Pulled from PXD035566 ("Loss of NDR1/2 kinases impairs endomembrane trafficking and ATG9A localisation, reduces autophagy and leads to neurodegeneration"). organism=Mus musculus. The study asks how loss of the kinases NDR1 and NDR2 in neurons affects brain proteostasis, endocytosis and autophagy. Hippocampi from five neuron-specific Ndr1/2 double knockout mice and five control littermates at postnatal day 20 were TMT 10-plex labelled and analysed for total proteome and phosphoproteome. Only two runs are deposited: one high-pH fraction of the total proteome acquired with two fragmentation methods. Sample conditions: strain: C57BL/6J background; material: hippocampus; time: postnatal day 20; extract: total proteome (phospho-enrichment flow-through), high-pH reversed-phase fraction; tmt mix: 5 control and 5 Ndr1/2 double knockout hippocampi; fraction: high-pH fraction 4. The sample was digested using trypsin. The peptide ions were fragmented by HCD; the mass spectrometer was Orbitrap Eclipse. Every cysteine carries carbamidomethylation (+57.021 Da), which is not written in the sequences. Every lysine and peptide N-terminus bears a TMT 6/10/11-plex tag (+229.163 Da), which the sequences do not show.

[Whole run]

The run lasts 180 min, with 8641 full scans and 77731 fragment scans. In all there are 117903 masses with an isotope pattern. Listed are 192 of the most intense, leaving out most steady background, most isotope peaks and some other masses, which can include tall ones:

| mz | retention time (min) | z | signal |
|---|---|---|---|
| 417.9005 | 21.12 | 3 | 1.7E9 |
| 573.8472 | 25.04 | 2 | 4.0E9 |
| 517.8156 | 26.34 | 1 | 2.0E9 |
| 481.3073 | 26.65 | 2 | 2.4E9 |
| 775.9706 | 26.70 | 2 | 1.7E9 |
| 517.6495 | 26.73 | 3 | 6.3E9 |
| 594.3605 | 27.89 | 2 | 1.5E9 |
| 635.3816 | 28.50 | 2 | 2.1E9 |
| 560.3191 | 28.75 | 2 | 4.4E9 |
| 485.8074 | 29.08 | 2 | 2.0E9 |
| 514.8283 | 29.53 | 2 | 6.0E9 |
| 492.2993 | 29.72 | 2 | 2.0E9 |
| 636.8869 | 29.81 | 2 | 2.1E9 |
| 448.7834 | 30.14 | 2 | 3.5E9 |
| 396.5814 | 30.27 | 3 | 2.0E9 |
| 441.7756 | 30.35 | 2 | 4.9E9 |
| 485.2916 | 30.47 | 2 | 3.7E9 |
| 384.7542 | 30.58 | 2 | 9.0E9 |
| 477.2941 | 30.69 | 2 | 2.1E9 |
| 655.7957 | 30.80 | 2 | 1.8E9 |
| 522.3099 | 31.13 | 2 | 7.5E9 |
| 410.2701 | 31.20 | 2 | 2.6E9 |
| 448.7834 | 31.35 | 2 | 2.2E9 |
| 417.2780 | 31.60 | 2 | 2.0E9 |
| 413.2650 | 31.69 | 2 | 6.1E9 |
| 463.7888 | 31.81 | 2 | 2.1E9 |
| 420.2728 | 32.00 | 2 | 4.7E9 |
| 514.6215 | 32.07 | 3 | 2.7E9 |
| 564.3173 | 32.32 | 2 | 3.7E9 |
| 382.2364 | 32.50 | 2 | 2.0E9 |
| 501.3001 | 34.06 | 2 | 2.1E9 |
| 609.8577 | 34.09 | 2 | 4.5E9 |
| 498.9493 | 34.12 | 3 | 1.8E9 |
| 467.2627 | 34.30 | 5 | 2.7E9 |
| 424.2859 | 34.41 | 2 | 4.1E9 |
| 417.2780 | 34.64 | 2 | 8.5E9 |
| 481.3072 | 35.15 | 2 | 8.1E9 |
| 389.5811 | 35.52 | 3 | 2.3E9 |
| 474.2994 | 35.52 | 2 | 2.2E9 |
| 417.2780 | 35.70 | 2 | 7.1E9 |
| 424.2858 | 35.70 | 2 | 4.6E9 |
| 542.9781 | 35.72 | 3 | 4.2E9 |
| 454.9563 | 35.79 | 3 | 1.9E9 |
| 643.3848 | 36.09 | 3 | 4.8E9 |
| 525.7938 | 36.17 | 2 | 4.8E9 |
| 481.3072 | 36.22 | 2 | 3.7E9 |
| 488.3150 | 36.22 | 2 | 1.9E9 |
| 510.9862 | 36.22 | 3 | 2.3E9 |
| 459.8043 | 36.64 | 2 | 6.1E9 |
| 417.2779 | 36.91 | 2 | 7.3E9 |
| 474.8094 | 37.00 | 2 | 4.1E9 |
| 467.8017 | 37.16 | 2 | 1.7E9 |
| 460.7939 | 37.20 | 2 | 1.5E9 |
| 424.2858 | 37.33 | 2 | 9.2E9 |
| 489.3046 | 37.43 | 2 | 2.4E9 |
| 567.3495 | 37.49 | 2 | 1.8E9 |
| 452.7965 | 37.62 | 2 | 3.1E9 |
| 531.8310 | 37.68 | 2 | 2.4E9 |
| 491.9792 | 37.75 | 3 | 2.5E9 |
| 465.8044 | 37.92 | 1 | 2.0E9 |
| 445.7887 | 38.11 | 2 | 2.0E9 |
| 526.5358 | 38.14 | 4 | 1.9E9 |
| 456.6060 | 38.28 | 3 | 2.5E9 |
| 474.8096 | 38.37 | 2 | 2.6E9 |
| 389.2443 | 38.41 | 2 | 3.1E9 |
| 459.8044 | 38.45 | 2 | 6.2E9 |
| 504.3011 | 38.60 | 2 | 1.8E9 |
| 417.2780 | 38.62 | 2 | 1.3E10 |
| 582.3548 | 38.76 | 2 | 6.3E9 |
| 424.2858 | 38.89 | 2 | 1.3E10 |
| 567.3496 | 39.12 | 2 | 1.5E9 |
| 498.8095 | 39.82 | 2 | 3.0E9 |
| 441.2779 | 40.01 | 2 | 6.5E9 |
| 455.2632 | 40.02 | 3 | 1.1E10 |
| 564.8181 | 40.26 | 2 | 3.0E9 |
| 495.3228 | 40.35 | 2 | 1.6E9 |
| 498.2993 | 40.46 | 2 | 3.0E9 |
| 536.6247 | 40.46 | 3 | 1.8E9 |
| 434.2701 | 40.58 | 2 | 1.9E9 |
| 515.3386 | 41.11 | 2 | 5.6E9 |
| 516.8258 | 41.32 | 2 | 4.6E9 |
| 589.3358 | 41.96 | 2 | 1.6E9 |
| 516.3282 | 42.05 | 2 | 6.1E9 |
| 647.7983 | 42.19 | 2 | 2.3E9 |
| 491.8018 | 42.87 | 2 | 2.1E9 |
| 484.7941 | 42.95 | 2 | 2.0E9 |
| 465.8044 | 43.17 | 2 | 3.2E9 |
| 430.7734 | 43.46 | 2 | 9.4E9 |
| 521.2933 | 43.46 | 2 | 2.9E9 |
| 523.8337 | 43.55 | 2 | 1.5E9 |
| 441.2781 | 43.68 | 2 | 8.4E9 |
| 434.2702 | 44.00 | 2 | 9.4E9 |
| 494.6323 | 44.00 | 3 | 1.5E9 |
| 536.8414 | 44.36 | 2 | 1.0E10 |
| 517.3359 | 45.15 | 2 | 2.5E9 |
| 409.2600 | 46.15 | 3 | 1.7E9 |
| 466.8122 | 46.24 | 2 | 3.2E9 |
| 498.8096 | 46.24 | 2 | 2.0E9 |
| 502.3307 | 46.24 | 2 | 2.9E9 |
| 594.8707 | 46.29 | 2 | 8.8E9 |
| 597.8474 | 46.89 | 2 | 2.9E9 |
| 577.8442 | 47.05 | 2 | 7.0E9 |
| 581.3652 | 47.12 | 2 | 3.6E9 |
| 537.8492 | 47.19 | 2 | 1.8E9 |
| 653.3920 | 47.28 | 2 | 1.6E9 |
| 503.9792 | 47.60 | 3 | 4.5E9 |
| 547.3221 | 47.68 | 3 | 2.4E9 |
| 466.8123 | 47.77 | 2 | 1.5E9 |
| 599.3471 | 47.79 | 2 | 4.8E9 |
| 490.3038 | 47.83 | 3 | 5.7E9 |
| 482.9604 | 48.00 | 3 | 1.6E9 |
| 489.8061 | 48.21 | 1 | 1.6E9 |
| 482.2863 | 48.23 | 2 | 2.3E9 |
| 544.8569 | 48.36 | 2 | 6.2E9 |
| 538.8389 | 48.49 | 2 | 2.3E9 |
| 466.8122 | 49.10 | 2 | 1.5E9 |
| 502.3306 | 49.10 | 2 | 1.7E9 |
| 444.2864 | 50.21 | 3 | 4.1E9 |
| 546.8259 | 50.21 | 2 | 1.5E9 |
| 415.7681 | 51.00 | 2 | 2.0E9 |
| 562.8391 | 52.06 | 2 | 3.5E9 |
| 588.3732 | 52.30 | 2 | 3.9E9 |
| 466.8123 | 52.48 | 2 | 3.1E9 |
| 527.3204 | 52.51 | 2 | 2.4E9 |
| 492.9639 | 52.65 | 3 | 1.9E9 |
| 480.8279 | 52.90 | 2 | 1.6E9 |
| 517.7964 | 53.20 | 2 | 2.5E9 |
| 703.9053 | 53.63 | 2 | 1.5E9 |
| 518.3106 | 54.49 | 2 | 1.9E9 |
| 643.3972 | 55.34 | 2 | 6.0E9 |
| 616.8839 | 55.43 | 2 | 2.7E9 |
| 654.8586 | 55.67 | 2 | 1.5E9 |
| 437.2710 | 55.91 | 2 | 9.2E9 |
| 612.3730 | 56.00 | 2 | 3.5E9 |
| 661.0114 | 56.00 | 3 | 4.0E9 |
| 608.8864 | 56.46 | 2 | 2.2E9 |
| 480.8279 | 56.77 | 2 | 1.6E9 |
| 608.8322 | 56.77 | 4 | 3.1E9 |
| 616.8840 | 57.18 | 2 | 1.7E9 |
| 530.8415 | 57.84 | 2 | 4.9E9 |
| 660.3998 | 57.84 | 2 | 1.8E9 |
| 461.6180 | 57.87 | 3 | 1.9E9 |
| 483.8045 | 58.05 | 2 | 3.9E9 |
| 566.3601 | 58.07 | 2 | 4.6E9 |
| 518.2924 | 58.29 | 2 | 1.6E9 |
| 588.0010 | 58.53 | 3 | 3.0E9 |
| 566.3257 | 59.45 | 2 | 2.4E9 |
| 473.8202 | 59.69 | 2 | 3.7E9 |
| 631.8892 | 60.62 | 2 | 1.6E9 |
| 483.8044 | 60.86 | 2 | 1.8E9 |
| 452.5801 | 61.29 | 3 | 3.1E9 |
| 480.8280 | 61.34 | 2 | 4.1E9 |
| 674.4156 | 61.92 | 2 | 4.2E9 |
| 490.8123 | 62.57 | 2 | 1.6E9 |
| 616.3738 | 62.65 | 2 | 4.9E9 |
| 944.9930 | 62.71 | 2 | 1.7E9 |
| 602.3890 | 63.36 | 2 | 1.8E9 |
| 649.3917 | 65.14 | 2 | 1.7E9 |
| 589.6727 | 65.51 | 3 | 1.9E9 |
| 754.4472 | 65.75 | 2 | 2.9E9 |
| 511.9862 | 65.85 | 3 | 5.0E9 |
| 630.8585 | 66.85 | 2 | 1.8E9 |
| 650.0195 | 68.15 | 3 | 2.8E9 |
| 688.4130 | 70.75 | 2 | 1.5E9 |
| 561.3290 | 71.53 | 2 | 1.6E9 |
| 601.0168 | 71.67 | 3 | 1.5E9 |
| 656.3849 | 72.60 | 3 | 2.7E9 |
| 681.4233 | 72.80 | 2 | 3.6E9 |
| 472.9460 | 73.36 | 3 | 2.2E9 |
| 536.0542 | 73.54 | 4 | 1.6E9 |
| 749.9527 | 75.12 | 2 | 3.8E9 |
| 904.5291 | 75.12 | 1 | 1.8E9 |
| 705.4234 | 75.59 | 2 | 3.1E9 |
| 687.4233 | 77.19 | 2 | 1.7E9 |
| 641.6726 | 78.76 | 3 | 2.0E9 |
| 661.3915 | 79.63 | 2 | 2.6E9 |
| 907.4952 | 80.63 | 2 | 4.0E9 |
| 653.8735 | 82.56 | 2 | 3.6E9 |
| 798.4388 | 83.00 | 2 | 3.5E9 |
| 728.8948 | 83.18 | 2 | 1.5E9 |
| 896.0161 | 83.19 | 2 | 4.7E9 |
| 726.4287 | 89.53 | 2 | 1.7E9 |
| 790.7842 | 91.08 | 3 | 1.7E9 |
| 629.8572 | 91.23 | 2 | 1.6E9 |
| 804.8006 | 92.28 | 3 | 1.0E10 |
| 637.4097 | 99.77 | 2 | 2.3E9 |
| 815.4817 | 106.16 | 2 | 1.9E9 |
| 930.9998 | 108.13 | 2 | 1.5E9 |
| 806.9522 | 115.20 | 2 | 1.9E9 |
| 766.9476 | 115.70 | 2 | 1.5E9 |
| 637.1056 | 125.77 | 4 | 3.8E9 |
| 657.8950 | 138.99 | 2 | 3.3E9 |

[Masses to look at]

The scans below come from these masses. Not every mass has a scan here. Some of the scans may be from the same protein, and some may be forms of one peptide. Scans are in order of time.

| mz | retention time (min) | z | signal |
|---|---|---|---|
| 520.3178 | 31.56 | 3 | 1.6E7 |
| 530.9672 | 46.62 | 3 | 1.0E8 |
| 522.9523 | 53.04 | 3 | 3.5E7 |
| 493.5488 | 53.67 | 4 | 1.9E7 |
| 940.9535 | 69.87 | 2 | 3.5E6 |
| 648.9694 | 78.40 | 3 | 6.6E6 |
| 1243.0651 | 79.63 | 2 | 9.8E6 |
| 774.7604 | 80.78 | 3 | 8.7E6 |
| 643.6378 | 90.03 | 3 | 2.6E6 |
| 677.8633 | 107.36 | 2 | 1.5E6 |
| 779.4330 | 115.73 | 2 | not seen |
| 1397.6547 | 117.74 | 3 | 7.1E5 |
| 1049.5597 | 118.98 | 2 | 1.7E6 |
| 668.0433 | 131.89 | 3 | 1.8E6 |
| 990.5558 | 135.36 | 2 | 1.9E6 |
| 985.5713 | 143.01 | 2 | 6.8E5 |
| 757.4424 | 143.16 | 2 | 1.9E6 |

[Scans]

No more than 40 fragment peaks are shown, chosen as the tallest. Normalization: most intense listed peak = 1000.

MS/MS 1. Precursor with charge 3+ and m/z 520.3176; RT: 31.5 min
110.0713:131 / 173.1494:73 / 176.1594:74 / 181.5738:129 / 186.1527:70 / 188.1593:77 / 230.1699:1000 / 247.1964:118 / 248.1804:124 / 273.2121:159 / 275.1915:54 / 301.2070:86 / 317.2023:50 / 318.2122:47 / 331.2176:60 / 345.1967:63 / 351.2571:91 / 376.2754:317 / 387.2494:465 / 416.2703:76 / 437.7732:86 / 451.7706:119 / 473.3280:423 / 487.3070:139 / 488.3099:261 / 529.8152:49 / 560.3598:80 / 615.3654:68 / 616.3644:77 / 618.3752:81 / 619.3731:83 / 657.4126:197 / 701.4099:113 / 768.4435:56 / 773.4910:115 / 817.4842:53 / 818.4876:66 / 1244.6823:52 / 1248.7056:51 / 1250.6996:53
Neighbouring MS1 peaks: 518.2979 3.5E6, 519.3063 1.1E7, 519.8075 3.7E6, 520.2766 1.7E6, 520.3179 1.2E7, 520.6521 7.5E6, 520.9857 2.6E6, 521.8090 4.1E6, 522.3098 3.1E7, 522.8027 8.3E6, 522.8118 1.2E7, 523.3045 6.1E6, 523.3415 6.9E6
Best match: AKDEPSPK
Probability correct: 0.99
Next best: -
What each peak is: tag ion (230.1699), a1 (273.2121), b1 (301.2070), y1 (376.2754), b3^2 (387.2494), b4^2 (451.7706), y2 (473.3280), y3 (560.3598), y4 (657.4126), y5-H2O (768.4435), b3 (773.4910)

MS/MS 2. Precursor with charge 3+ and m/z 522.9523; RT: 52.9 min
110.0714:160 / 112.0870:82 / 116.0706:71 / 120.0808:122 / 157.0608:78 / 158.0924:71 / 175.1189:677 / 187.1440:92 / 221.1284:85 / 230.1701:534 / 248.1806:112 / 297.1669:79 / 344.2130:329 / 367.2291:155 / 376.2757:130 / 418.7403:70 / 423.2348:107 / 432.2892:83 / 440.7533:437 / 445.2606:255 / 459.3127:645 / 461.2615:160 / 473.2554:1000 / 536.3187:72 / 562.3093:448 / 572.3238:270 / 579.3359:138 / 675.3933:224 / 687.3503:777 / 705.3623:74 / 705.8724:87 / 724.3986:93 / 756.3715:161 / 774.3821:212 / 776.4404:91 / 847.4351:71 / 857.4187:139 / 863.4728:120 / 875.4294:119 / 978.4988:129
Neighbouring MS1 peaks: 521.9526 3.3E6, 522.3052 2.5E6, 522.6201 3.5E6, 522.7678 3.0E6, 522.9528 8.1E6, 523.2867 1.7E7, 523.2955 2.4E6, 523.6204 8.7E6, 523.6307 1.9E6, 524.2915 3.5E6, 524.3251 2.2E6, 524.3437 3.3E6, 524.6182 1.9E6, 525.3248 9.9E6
Best match: NEVDSTLTFRR
Probability correct: 0.99
Next best: -
What each peak is: immonium R-NH3 (112.0870), immonium F (120.0808), y1-NH3 (158.0924), y1 (175.1189), tag ion (230.1701), b1 (344.2130), y7^2 (440.7533), a2 (445.2606), y3-NH3 (461.2615), b2 (473.2554), y4-NH3 (562.3093), b3 (572.3238), y4 (579.3359), y5-NH3 (675.3933), b4 (687.3503), b5-H2O (756.3715), b5 (774.3821), y6-NH3 (776.4404), a6 (847.4351), b6-H2O (857.4187), y7-NH3 (863.4728), b6 (875.4294), y8-NH3 (978.4988)

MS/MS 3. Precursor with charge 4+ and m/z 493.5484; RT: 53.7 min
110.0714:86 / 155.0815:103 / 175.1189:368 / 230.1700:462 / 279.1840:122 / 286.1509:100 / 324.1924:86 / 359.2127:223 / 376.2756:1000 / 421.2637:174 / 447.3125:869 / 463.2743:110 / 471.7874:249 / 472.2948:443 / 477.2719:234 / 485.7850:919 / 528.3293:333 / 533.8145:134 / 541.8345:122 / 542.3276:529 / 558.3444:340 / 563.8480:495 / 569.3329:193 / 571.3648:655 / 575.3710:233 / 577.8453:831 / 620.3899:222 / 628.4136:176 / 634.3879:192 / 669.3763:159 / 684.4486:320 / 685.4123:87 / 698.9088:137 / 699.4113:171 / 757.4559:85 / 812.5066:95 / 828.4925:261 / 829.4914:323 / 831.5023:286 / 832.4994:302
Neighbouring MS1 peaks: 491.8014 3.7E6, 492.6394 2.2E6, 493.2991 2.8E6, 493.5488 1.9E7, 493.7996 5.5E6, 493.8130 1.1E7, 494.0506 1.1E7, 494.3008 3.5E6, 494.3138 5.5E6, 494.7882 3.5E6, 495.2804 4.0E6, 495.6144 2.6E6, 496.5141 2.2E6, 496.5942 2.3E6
Best match: RRVAEELALEQAK
Probability correct: 0.99
Next best: -
What each peak is: tag ion (230.1700), b6^3 (324.1924), y1 (376.2756), b5^2 (421.2637), y2 (447.3125), b6-NH3^2 (477.2719), b6^2 (485.7850), b7-NH3^2 (533.8145), b7^2 (542.3276), y3-NH3 (558.3444), b8-NH3^2 (569.3329), y3 (575.3710), b8^2 (577.8453), b9^2 (634.3879), b10^2 (698.9088), b10^2 iso1 (699.4113)

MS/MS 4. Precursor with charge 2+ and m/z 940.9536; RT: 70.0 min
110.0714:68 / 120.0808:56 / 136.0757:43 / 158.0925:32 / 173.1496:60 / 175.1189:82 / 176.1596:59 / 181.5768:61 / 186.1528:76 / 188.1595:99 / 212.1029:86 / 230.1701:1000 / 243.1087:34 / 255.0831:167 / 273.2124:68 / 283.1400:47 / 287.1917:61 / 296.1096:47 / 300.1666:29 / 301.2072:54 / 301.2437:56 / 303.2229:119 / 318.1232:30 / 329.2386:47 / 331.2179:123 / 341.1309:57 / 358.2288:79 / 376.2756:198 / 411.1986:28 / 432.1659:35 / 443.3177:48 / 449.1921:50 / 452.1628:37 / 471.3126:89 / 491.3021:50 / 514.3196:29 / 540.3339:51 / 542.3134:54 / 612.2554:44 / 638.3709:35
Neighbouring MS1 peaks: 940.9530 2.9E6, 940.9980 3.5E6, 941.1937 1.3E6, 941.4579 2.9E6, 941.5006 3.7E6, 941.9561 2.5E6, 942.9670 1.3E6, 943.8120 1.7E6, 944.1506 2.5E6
Best match: no reliable match

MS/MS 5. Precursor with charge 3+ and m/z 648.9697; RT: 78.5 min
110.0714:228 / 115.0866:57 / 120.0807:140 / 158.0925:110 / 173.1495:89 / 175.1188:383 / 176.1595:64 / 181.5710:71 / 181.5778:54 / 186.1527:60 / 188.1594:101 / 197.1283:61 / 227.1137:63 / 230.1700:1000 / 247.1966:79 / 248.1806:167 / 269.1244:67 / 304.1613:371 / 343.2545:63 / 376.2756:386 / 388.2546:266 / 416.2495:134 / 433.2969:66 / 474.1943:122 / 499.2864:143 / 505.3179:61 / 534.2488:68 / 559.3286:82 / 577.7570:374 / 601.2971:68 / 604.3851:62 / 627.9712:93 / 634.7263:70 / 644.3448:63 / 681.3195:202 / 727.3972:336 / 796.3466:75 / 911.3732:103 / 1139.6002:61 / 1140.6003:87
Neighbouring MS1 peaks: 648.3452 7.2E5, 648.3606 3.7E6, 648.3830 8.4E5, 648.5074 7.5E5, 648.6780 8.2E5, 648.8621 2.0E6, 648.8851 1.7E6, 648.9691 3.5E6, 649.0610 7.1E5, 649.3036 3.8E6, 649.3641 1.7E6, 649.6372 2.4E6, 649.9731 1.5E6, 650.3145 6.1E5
Best match: WM[Oxidation]IDSRDDFTEER
Probability correct: 0.99
Next best: -
What each peak is: immonium F (120.0807), y1-NH3 (158.0925), y1 (175.1188), tag ion (230.1700), y2 (304.1613), a1 (388.2546), b1 (416.2495), DSRD internal (474.1943), b2-CH4SO (499.2864), y4 (534.2488), y9^2 (577.7570), y5 (681.3195), b4-CH4SO (727.3972), y6 (796.3466), y7 (911.3732)

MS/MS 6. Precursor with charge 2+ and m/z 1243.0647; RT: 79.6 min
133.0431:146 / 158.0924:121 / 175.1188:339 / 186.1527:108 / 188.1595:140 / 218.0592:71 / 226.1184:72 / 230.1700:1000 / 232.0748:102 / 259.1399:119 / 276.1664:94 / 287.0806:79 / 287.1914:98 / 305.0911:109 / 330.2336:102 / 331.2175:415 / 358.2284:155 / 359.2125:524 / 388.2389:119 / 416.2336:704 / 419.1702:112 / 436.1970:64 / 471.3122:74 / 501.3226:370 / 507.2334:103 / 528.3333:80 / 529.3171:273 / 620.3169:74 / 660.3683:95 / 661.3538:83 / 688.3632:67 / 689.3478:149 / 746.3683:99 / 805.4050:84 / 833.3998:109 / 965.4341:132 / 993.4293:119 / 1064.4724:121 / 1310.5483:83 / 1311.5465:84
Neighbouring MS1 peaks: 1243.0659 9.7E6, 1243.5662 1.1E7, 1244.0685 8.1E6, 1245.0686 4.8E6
Best match: EGICGSCAMNINGGNTLACTR
Probability correct: 0.99
Next best: -
What each peak is: immonium C(cam) (133.0431), y1-NH3 (158.0924), y1 (175.1188), CG internal (218.0592), tag ion (230.1700), CA internal (232.0748), y2-NH3 (259.1399), y2 (276.1664), CGS-H2O internal (287.0806), CGS internal (305.0911), a1 (331.2175), b1 (359.2125), a2 (388.2389), b2 (416.2336), y3-NH3 (419.1702), y3 (436.1970), a3 (501.3226), y4 (507.2334), b3 (529.3171), y5 (620.3169), a4 (661.3538), b4 (689.3478), b5 (746.3683), a6 (805.4050), b6 (833.3998), a7 (965.4341), b7 (993.4293), b8 (1064.4724)

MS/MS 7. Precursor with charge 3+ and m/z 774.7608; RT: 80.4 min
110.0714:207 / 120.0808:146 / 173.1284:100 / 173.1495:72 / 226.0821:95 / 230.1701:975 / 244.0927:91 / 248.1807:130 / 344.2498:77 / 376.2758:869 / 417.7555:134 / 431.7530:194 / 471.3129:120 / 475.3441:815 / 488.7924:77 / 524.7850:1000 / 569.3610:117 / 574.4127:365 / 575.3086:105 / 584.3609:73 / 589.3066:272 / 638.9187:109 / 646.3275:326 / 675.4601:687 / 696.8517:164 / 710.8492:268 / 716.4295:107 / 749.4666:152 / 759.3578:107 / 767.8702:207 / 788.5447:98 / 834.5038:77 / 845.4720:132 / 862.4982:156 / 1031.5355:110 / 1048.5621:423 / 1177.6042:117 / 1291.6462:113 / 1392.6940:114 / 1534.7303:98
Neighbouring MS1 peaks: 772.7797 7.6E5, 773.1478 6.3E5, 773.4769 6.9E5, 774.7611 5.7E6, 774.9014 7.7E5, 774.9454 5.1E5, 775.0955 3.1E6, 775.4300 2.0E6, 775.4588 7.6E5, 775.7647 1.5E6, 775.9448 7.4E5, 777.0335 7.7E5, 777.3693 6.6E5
Best match: RVTFEADENENITVVK
Probability correct: 0.99
Next best: -
What each peak is: immonium F (120.0808), EN-H2O internal (226.0821), tag ion (230.1701), EN internal (244.0927), y1 (376.2758), b5^2 (431.7530), y2 (475.3441), b7^2 (524.7850), b3-NH3 (569.3610), y3 (574.4127), b8^2 (589.3066), b9^2 (646.3275), y4 (675.4601), b10^2 (710.8492), b4-NH3 (716.4295), b11-NH3^2 (759.3578), b11^2 (767.8702), y5 (788.5447), a5 (834.5038), b5-NH3 (845.4720), b5 (862.4982), b7-NH3 (1031.5355), b7 (1048.5621), b8 (1177.6042), b9 (1291.6462), b11 (1534.7303)

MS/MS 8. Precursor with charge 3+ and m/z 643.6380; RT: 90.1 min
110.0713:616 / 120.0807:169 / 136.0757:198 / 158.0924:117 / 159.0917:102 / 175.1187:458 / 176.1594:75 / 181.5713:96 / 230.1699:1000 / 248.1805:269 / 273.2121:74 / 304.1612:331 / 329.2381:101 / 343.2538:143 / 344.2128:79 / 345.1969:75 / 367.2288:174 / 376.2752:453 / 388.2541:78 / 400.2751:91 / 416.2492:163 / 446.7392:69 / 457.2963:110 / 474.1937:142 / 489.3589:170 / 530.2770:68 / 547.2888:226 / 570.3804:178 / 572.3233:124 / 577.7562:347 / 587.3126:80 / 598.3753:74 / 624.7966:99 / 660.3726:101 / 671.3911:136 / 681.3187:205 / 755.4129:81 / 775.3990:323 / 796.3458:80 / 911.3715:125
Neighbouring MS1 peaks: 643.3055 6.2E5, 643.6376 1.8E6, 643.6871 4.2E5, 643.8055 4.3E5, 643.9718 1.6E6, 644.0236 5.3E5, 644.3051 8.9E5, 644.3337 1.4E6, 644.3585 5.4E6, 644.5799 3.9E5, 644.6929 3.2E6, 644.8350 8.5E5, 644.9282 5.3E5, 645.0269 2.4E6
Compared with scan 5, the neutral mass is about 16.00 Da lighter. Shared peaks include that scan's b1, y1, y2, y5, y6, y7 and y9^2.
Best match: WMIDSRDDFTEER
Probability correct: 0.99
Next best: -
What each peak is: immonium F (120.0807), y1-NH3 (158.0924), immonium W (159.0917), y1 (175.1187), tag ion (230.1699), y2 (304.1612), a1 (388.2541), b1 (416.2492), DSRD internal (474.1937), b2 (547.2888), y9^2 (577.7562), b8^2 (624.7966), b3 (660.3726), y5 (681.3187), b4 (775.3990), y6 (796.3458), y7 (911.3715)

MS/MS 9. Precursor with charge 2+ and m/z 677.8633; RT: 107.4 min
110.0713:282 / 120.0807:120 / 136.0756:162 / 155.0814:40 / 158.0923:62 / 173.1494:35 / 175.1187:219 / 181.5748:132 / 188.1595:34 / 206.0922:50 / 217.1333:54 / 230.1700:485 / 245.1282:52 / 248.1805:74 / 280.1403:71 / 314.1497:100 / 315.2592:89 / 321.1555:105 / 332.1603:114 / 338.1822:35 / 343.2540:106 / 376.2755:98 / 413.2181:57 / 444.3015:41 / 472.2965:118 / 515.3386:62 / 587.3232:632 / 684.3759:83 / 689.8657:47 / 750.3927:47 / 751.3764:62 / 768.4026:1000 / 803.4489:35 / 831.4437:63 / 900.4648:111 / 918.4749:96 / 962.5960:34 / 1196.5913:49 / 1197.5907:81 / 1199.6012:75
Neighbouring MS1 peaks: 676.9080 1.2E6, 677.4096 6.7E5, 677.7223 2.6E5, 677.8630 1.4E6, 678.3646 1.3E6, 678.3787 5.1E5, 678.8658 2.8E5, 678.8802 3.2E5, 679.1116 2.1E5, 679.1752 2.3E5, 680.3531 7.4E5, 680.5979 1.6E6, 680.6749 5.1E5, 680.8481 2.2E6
Best match: LQ[Deamidated]DPFSVYR
Probability correct: 0.99
Next best: -
What each peak is: immonium F (120.0807), immonium Y (136.0756), y1-NH3 (158.0923), y1 (175.1187), PF-CO internal (217.1333), tag ion (230.1700), PF internal (245.1282), PFS-H2O internal (314.1497), a1 (315.2592), y2-NH3 (321.1555), PFS internal (332.1603), y2 (338.1822), b1 (343.2540), a2 (444.3015), b2 (472.2965), b3 (587.3232), b4 (684.3759), y6-H2O (750.3927), y6-NH3 (751.3764), y6 (768.4026), a5 (803.4489), b5 (831.4437), b6-H2O (900.4648), b6 (918.4749)

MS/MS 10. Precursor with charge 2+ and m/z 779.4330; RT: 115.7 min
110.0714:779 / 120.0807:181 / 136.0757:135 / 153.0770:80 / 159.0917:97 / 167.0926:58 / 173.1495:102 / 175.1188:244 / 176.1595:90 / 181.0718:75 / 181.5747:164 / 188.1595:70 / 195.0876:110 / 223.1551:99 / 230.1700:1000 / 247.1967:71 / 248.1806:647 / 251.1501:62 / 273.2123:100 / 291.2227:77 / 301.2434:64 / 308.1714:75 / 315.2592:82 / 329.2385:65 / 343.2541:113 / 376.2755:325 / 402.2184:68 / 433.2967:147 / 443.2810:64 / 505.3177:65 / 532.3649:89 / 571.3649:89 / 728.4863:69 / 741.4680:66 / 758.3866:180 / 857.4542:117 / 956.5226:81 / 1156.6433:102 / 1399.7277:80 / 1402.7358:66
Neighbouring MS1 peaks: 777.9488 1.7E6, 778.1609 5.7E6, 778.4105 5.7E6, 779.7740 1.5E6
Best match: GDGAVEVVWAGLR
Probability correct: 0.90
Next best: -
What each peak is: immonium W (159.0917), y1 (175.1188), tag ion (230.1700), b2 (402.2184), b6 (758.3866), b7 (857.4542), b8 (956.5226), y11 (1156.6433)

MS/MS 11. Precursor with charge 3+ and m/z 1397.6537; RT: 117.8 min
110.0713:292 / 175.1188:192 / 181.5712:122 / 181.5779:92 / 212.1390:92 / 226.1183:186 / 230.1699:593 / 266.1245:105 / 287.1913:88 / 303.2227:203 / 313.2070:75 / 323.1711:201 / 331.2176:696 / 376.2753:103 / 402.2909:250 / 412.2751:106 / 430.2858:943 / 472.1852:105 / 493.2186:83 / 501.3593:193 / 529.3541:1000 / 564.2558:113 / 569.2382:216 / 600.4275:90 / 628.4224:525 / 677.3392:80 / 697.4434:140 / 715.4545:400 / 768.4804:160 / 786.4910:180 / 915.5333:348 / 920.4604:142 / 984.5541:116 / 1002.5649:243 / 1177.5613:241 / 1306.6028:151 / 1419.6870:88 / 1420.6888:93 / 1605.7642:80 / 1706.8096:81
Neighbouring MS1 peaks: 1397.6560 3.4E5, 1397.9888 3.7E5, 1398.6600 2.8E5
Best match: TVVVSAESPPQMDESSCPSHQTWLEGAEATALACSAR picked at isotope +2
Probability correct: 0.98
Next best: -
What each peak is: immonium H (110.0713), y1 (175.1188), PQ internal (226.1183), tag ion (230.1699), HQ internal (266.1245), a1 (303.2227), PPQ internal (323.1711), b1 (331.2176), a2 (402.2909), b2-H2O (412.2751), b2 (430.2858), PQMD internal (472.1852), y4 (493.2186), a3 (501.3593), b3 (529.3541), y5 (564.2558), PPQMD internal (569.2382), a4 (600.4275), b4 (628.4224), y6 (677.3392), b5-H2O (697.4434), b5 (715.4545), b6-H2O (768.4804), b6 (786.4910), b7 (915.5333), y9 (920.4604), b8-H2O (984.5541), b8 (1002.5649), y12 (1177.5613), y13 (1306.6028), y14 (1419.6870), y14 iso1 (1420.6888), y15 (1605.7642), y16 (1706.8096)

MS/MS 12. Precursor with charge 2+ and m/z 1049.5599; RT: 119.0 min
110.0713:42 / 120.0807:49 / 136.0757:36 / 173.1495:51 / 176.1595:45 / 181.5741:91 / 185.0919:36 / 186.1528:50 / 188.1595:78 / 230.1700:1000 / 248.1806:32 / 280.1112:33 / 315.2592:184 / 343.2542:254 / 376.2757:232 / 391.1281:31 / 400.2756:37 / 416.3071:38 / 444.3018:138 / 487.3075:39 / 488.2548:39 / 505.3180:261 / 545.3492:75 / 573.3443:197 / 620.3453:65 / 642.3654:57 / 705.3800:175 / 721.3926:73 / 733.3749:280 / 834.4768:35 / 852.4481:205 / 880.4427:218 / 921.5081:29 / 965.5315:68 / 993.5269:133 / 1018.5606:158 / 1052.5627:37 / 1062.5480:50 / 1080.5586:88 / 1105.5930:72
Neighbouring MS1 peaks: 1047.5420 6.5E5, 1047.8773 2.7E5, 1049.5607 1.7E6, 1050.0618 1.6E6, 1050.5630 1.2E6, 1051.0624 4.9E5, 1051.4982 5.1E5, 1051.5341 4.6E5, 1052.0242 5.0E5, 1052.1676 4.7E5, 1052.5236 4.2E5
Best match: LTECFLSPSLTDEK
Probability correct: 0.99
Next best: -
What each peak is: immonium F (120.0807), SP internal (185.0919), tag ion (230.1700), a1 (315.2592), b1 (343.2542), y1 (376.2757), TEC internal (391.1281), a2 (416.3071), b2 (444.3018), y2-H2O (487.3075), y2 (505.3180), a3 (545.3492), b3 (573.3443), y3 (620.3453), a4 (705.3800), y4 (721.3926), b4 (733.3749), y5 (834.4768), a5 (852.4481), b5 (880.4427), y6 (921.5081), a6 (965.5315), b6 (993.5269), y7 (1018.5606), a7 (1052.5627), b7-H2O (1062.5480), b7 (1080.5586), y8 (1105.5930)

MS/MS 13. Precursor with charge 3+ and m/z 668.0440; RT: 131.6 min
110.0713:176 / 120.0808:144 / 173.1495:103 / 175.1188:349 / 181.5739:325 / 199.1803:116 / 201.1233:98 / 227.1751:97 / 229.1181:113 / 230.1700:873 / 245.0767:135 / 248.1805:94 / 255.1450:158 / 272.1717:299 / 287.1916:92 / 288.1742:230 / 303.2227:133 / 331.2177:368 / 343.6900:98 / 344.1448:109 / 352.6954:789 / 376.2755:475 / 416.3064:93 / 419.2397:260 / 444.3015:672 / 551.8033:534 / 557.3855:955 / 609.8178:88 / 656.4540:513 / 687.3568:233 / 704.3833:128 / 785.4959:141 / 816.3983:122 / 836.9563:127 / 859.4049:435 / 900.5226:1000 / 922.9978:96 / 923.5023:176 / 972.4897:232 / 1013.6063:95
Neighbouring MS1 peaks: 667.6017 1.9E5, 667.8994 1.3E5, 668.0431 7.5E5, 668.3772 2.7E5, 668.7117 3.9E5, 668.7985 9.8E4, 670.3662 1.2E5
Best match: TLLVEDILGDERFPR
Probability correct: 0.99
Next best: -
What each peak is: immonium F (120.0808), y1 (175.1188), LL-CO internal (199.1803), VE-CO internal (201.1233), LL internal (227.1751), VE internal (229.1181), tag ion (230.1700), ED internal (245.0767), y2-NH3 (255.1450), y2 (272.1717), y4^2 (288.1742), a1 (303.2227), b1 (331.2177), y5-H2O^2 (343.6900), VED internal (344.1448), y5^2 (352.6954), a2 (416.3064), y3 (419.2397), b2 (444.3015), y9^2 (551.8033), b3 (557.3855), b4 (656.4540), y5-NH3 (687.3568), y5 (704.3833), b5 (785.4959), y7-NH3 (859.4049), b6 (900.5226), y8-NH3 (972.4897), b7 (1013.6063)

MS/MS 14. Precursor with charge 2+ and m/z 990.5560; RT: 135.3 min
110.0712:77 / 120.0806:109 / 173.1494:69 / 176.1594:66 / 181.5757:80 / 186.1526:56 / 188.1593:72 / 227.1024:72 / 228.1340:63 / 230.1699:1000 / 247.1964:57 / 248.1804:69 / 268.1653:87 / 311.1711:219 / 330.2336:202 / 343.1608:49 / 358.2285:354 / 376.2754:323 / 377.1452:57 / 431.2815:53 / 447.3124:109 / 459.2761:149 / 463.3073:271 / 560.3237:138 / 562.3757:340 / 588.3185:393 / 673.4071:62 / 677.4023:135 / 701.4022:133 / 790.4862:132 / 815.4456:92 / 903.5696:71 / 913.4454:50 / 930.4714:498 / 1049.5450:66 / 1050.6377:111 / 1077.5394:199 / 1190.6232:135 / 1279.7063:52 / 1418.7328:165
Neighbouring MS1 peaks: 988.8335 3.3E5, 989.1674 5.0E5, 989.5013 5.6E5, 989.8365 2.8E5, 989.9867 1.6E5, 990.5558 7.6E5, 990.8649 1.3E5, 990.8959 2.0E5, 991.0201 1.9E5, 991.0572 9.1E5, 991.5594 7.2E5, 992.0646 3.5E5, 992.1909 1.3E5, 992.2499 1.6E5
Best match: QTELNDFLLDVSK
Probability correct: 0.99
Next best: -
What each peak is: immonium F (120.0806), LN internal (228.1340), tag ion (230.1699), a1 (330.2336), LND internal (343.1608), b1 (358.2285), y1 (376.2754), NDF internal (377.1452), a2 (431.2815), b2 (459.2761), y2 (463.3073), a3 (560.3237), y3 (562.3757), b3 (588.3185), a4 (673.4071), y4 (677.4023), b4 (701.4022), y5 (790.4862), b5 (815.4456), y6 (903.5696), b6-NH3 (913.4454), b6 (930.4714), a7 (1049.5450), y7 (1050.6377), b7 (1077.5394), b8 (1190.6232), y9 (1279.7063), b10 (1418.7328)

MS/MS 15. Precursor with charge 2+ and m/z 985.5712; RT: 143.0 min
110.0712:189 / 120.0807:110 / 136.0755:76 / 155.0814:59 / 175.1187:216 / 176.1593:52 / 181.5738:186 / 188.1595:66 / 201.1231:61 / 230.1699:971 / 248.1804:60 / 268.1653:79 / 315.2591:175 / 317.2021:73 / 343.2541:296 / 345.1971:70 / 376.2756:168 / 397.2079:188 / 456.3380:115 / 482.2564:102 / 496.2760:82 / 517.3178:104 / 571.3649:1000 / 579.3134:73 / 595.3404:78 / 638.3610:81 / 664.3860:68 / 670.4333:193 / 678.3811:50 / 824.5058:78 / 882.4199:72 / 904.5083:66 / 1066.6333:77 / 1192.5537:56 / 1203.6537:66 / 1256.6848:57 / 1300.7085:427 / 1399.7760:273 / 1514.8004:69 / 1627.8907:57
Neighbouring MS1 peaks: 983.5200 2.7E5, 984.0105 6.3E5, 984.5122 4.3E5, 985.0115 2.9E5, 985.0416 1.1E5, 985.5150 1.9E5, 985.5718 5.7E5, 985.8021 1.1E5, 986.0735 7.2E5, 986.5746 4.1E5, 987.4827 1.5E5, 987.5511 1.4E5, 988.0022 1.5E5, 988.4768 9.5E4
Best match: LLDVPGLEVTVVTTER
Probability correct: 0.99
Next best: -
What each peak is: PG internal (155.0814), y1 (175.1187), VT internal (201.1231), tag ion (230.1699), PGL internal (268.1653), a1 (315.2591), b1 (343.2541), PGLE internal (397.2079), b2 (456.3380), PGLEV internal (496.2760), b3 (571.3649), b4 (670.4333), b6 (824.5058), y8 (904.5083), b8 (1066.6333), y11 (1203.6537), y12 (1300.7085), y13 (1399.7760), y14 (1514.8004), y15 (1627.8907)

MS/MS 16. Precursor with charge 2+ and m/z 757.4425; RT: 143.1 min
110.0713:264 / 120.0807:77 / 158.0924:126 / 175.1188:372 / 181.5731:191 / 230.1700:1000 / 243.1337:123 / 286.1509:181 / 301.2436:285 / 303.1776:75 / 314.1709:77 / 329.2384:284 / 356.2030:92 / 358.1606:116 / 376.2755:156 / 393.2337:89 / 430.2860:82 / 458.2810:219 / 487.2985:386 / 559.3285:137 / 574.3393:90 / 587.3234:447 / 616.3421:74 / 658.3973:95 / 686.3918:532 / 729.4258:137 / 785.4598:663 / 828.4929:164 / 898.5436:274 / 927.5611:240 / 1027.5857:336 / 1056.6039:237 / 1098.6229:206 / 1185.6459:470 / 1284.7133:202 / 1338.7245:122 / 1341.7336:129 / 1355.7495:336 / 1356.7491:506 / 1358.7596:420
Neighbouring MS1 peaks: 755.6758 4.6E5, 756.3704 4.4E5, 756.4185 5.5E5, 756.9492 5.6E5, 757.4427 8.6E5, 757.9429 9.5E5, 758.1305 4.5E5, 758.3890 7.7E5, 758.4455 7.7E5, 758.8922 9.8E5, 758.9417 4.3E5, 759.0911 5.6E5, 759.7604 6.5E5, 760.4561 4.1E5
Best match: VEEVVLEAIGAR
Probability correct: 0.99
Next best: -
What each peak is: y1-NH3 (158.0924), y1 (175.1188), tag ion (230.1700), LE internal (243.1337), y3-NH3 (286.1509), a1 (301.2436), y3 (303.1776), LEA internal (314.1709), b1 (329.2384), EEV internal (358.1606), a2 (430.2860), b2 (458.2810), y5 (487.2985), a3 (559.3285), b3 (587.3234), y6 (616.3421), a4 (658.3973), b4 (686.3918), y7 (729.4258), b5 (785.4598), y8 (828.4929), b6 (898.5436), y9 (927.5611), b7 (1027.5857), y10 (1056.6039), b8 (1098.6229), y11 (1185.6459)

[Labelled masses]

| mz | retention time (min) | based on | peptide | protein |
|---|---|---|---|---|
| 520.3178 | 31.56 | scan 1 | AKDEPSPK | Pde10a (or a close relative) |
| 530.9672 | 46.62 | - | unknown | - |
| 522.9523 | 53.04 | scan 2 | NEVDSTLTFRR | Sdhb |
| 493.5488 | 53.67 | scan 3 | RRVAEELALEQAK | Chchd3 |
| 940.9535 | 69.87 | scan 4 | unknown | - |
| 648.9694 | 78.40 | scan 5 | WM[Oxidation]IDSRDDFTEER | Sdhb |
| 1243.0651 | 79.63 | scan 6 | EGICGSCAMNINGGNTLACTR | Sdhb |
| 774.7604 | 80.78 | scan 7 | RVTFEADENENITVVK | Chchd3 |
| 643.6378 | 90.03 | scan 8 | WMIDSRDDFTEER | Sdhb |
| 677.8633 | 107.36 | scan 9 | LQ[Deamidated]DPFSVYR | Sdhb |
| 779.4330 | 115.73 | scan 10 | GDGAVEVVWAGLR | Palm3 |
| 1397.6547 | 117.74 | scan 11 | TVVVSAESPPQMDESSCPSHQTWLEGAEATALACSAR picked at isotope +2 | Icam5 |
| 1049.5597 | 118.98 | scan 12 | LTECFLSPSLTDEK | Pde10a (or a close relative) |
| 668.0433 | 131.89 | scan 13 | TLLVEDILGDERFPR | Pde10a (or a close relative) |
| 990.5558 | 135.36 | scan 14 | QTELNDFLLDVSK | Pde10a (or a close relative) |
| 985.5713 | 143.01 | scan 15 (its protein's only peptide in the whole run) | LLDVPGLEVTVVTTER | Ppcdc (rests on one peptide) |
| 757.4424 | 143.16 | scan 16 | VEEVVLEAIGAR | Palm3 |

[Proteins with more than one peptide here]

- Scans 1, 12, 13 and 14: 4 peptides of Isoform 3 of cAMP and cAMP-inhibited cGMP 3',5'-cyclic phosphodiesterase 10A (Pde10a, Q8CA95-3). These scans cover residues 15-28, 64-71, 171-185 and 256-268 of its 796 residues. Each could also come from a close relative.
- Scans 2, 5, 6, 8 and 9: 4 peptides of Succinate dehydrogenase [ubiquinone] iron-sulfur subunit, mitochondrial (Sdhb, Q9CQA3). These scans cover residues 83-93, 97-117, 220-232 and 236-244 of its 282 residues.
- Scans 3 and 7: 2 peptides of MICOS complex subunit Mic19 (Chchd3, Q9CRB9). These scans cover residues 9-24 and 64-76 of its 227 residues.
- Scans 10 and 16: 2 peptides of Paralemmin-3 (Palm3, A2TJV2). These scans cover residues 224-236 and 254-265 of its 734 residues.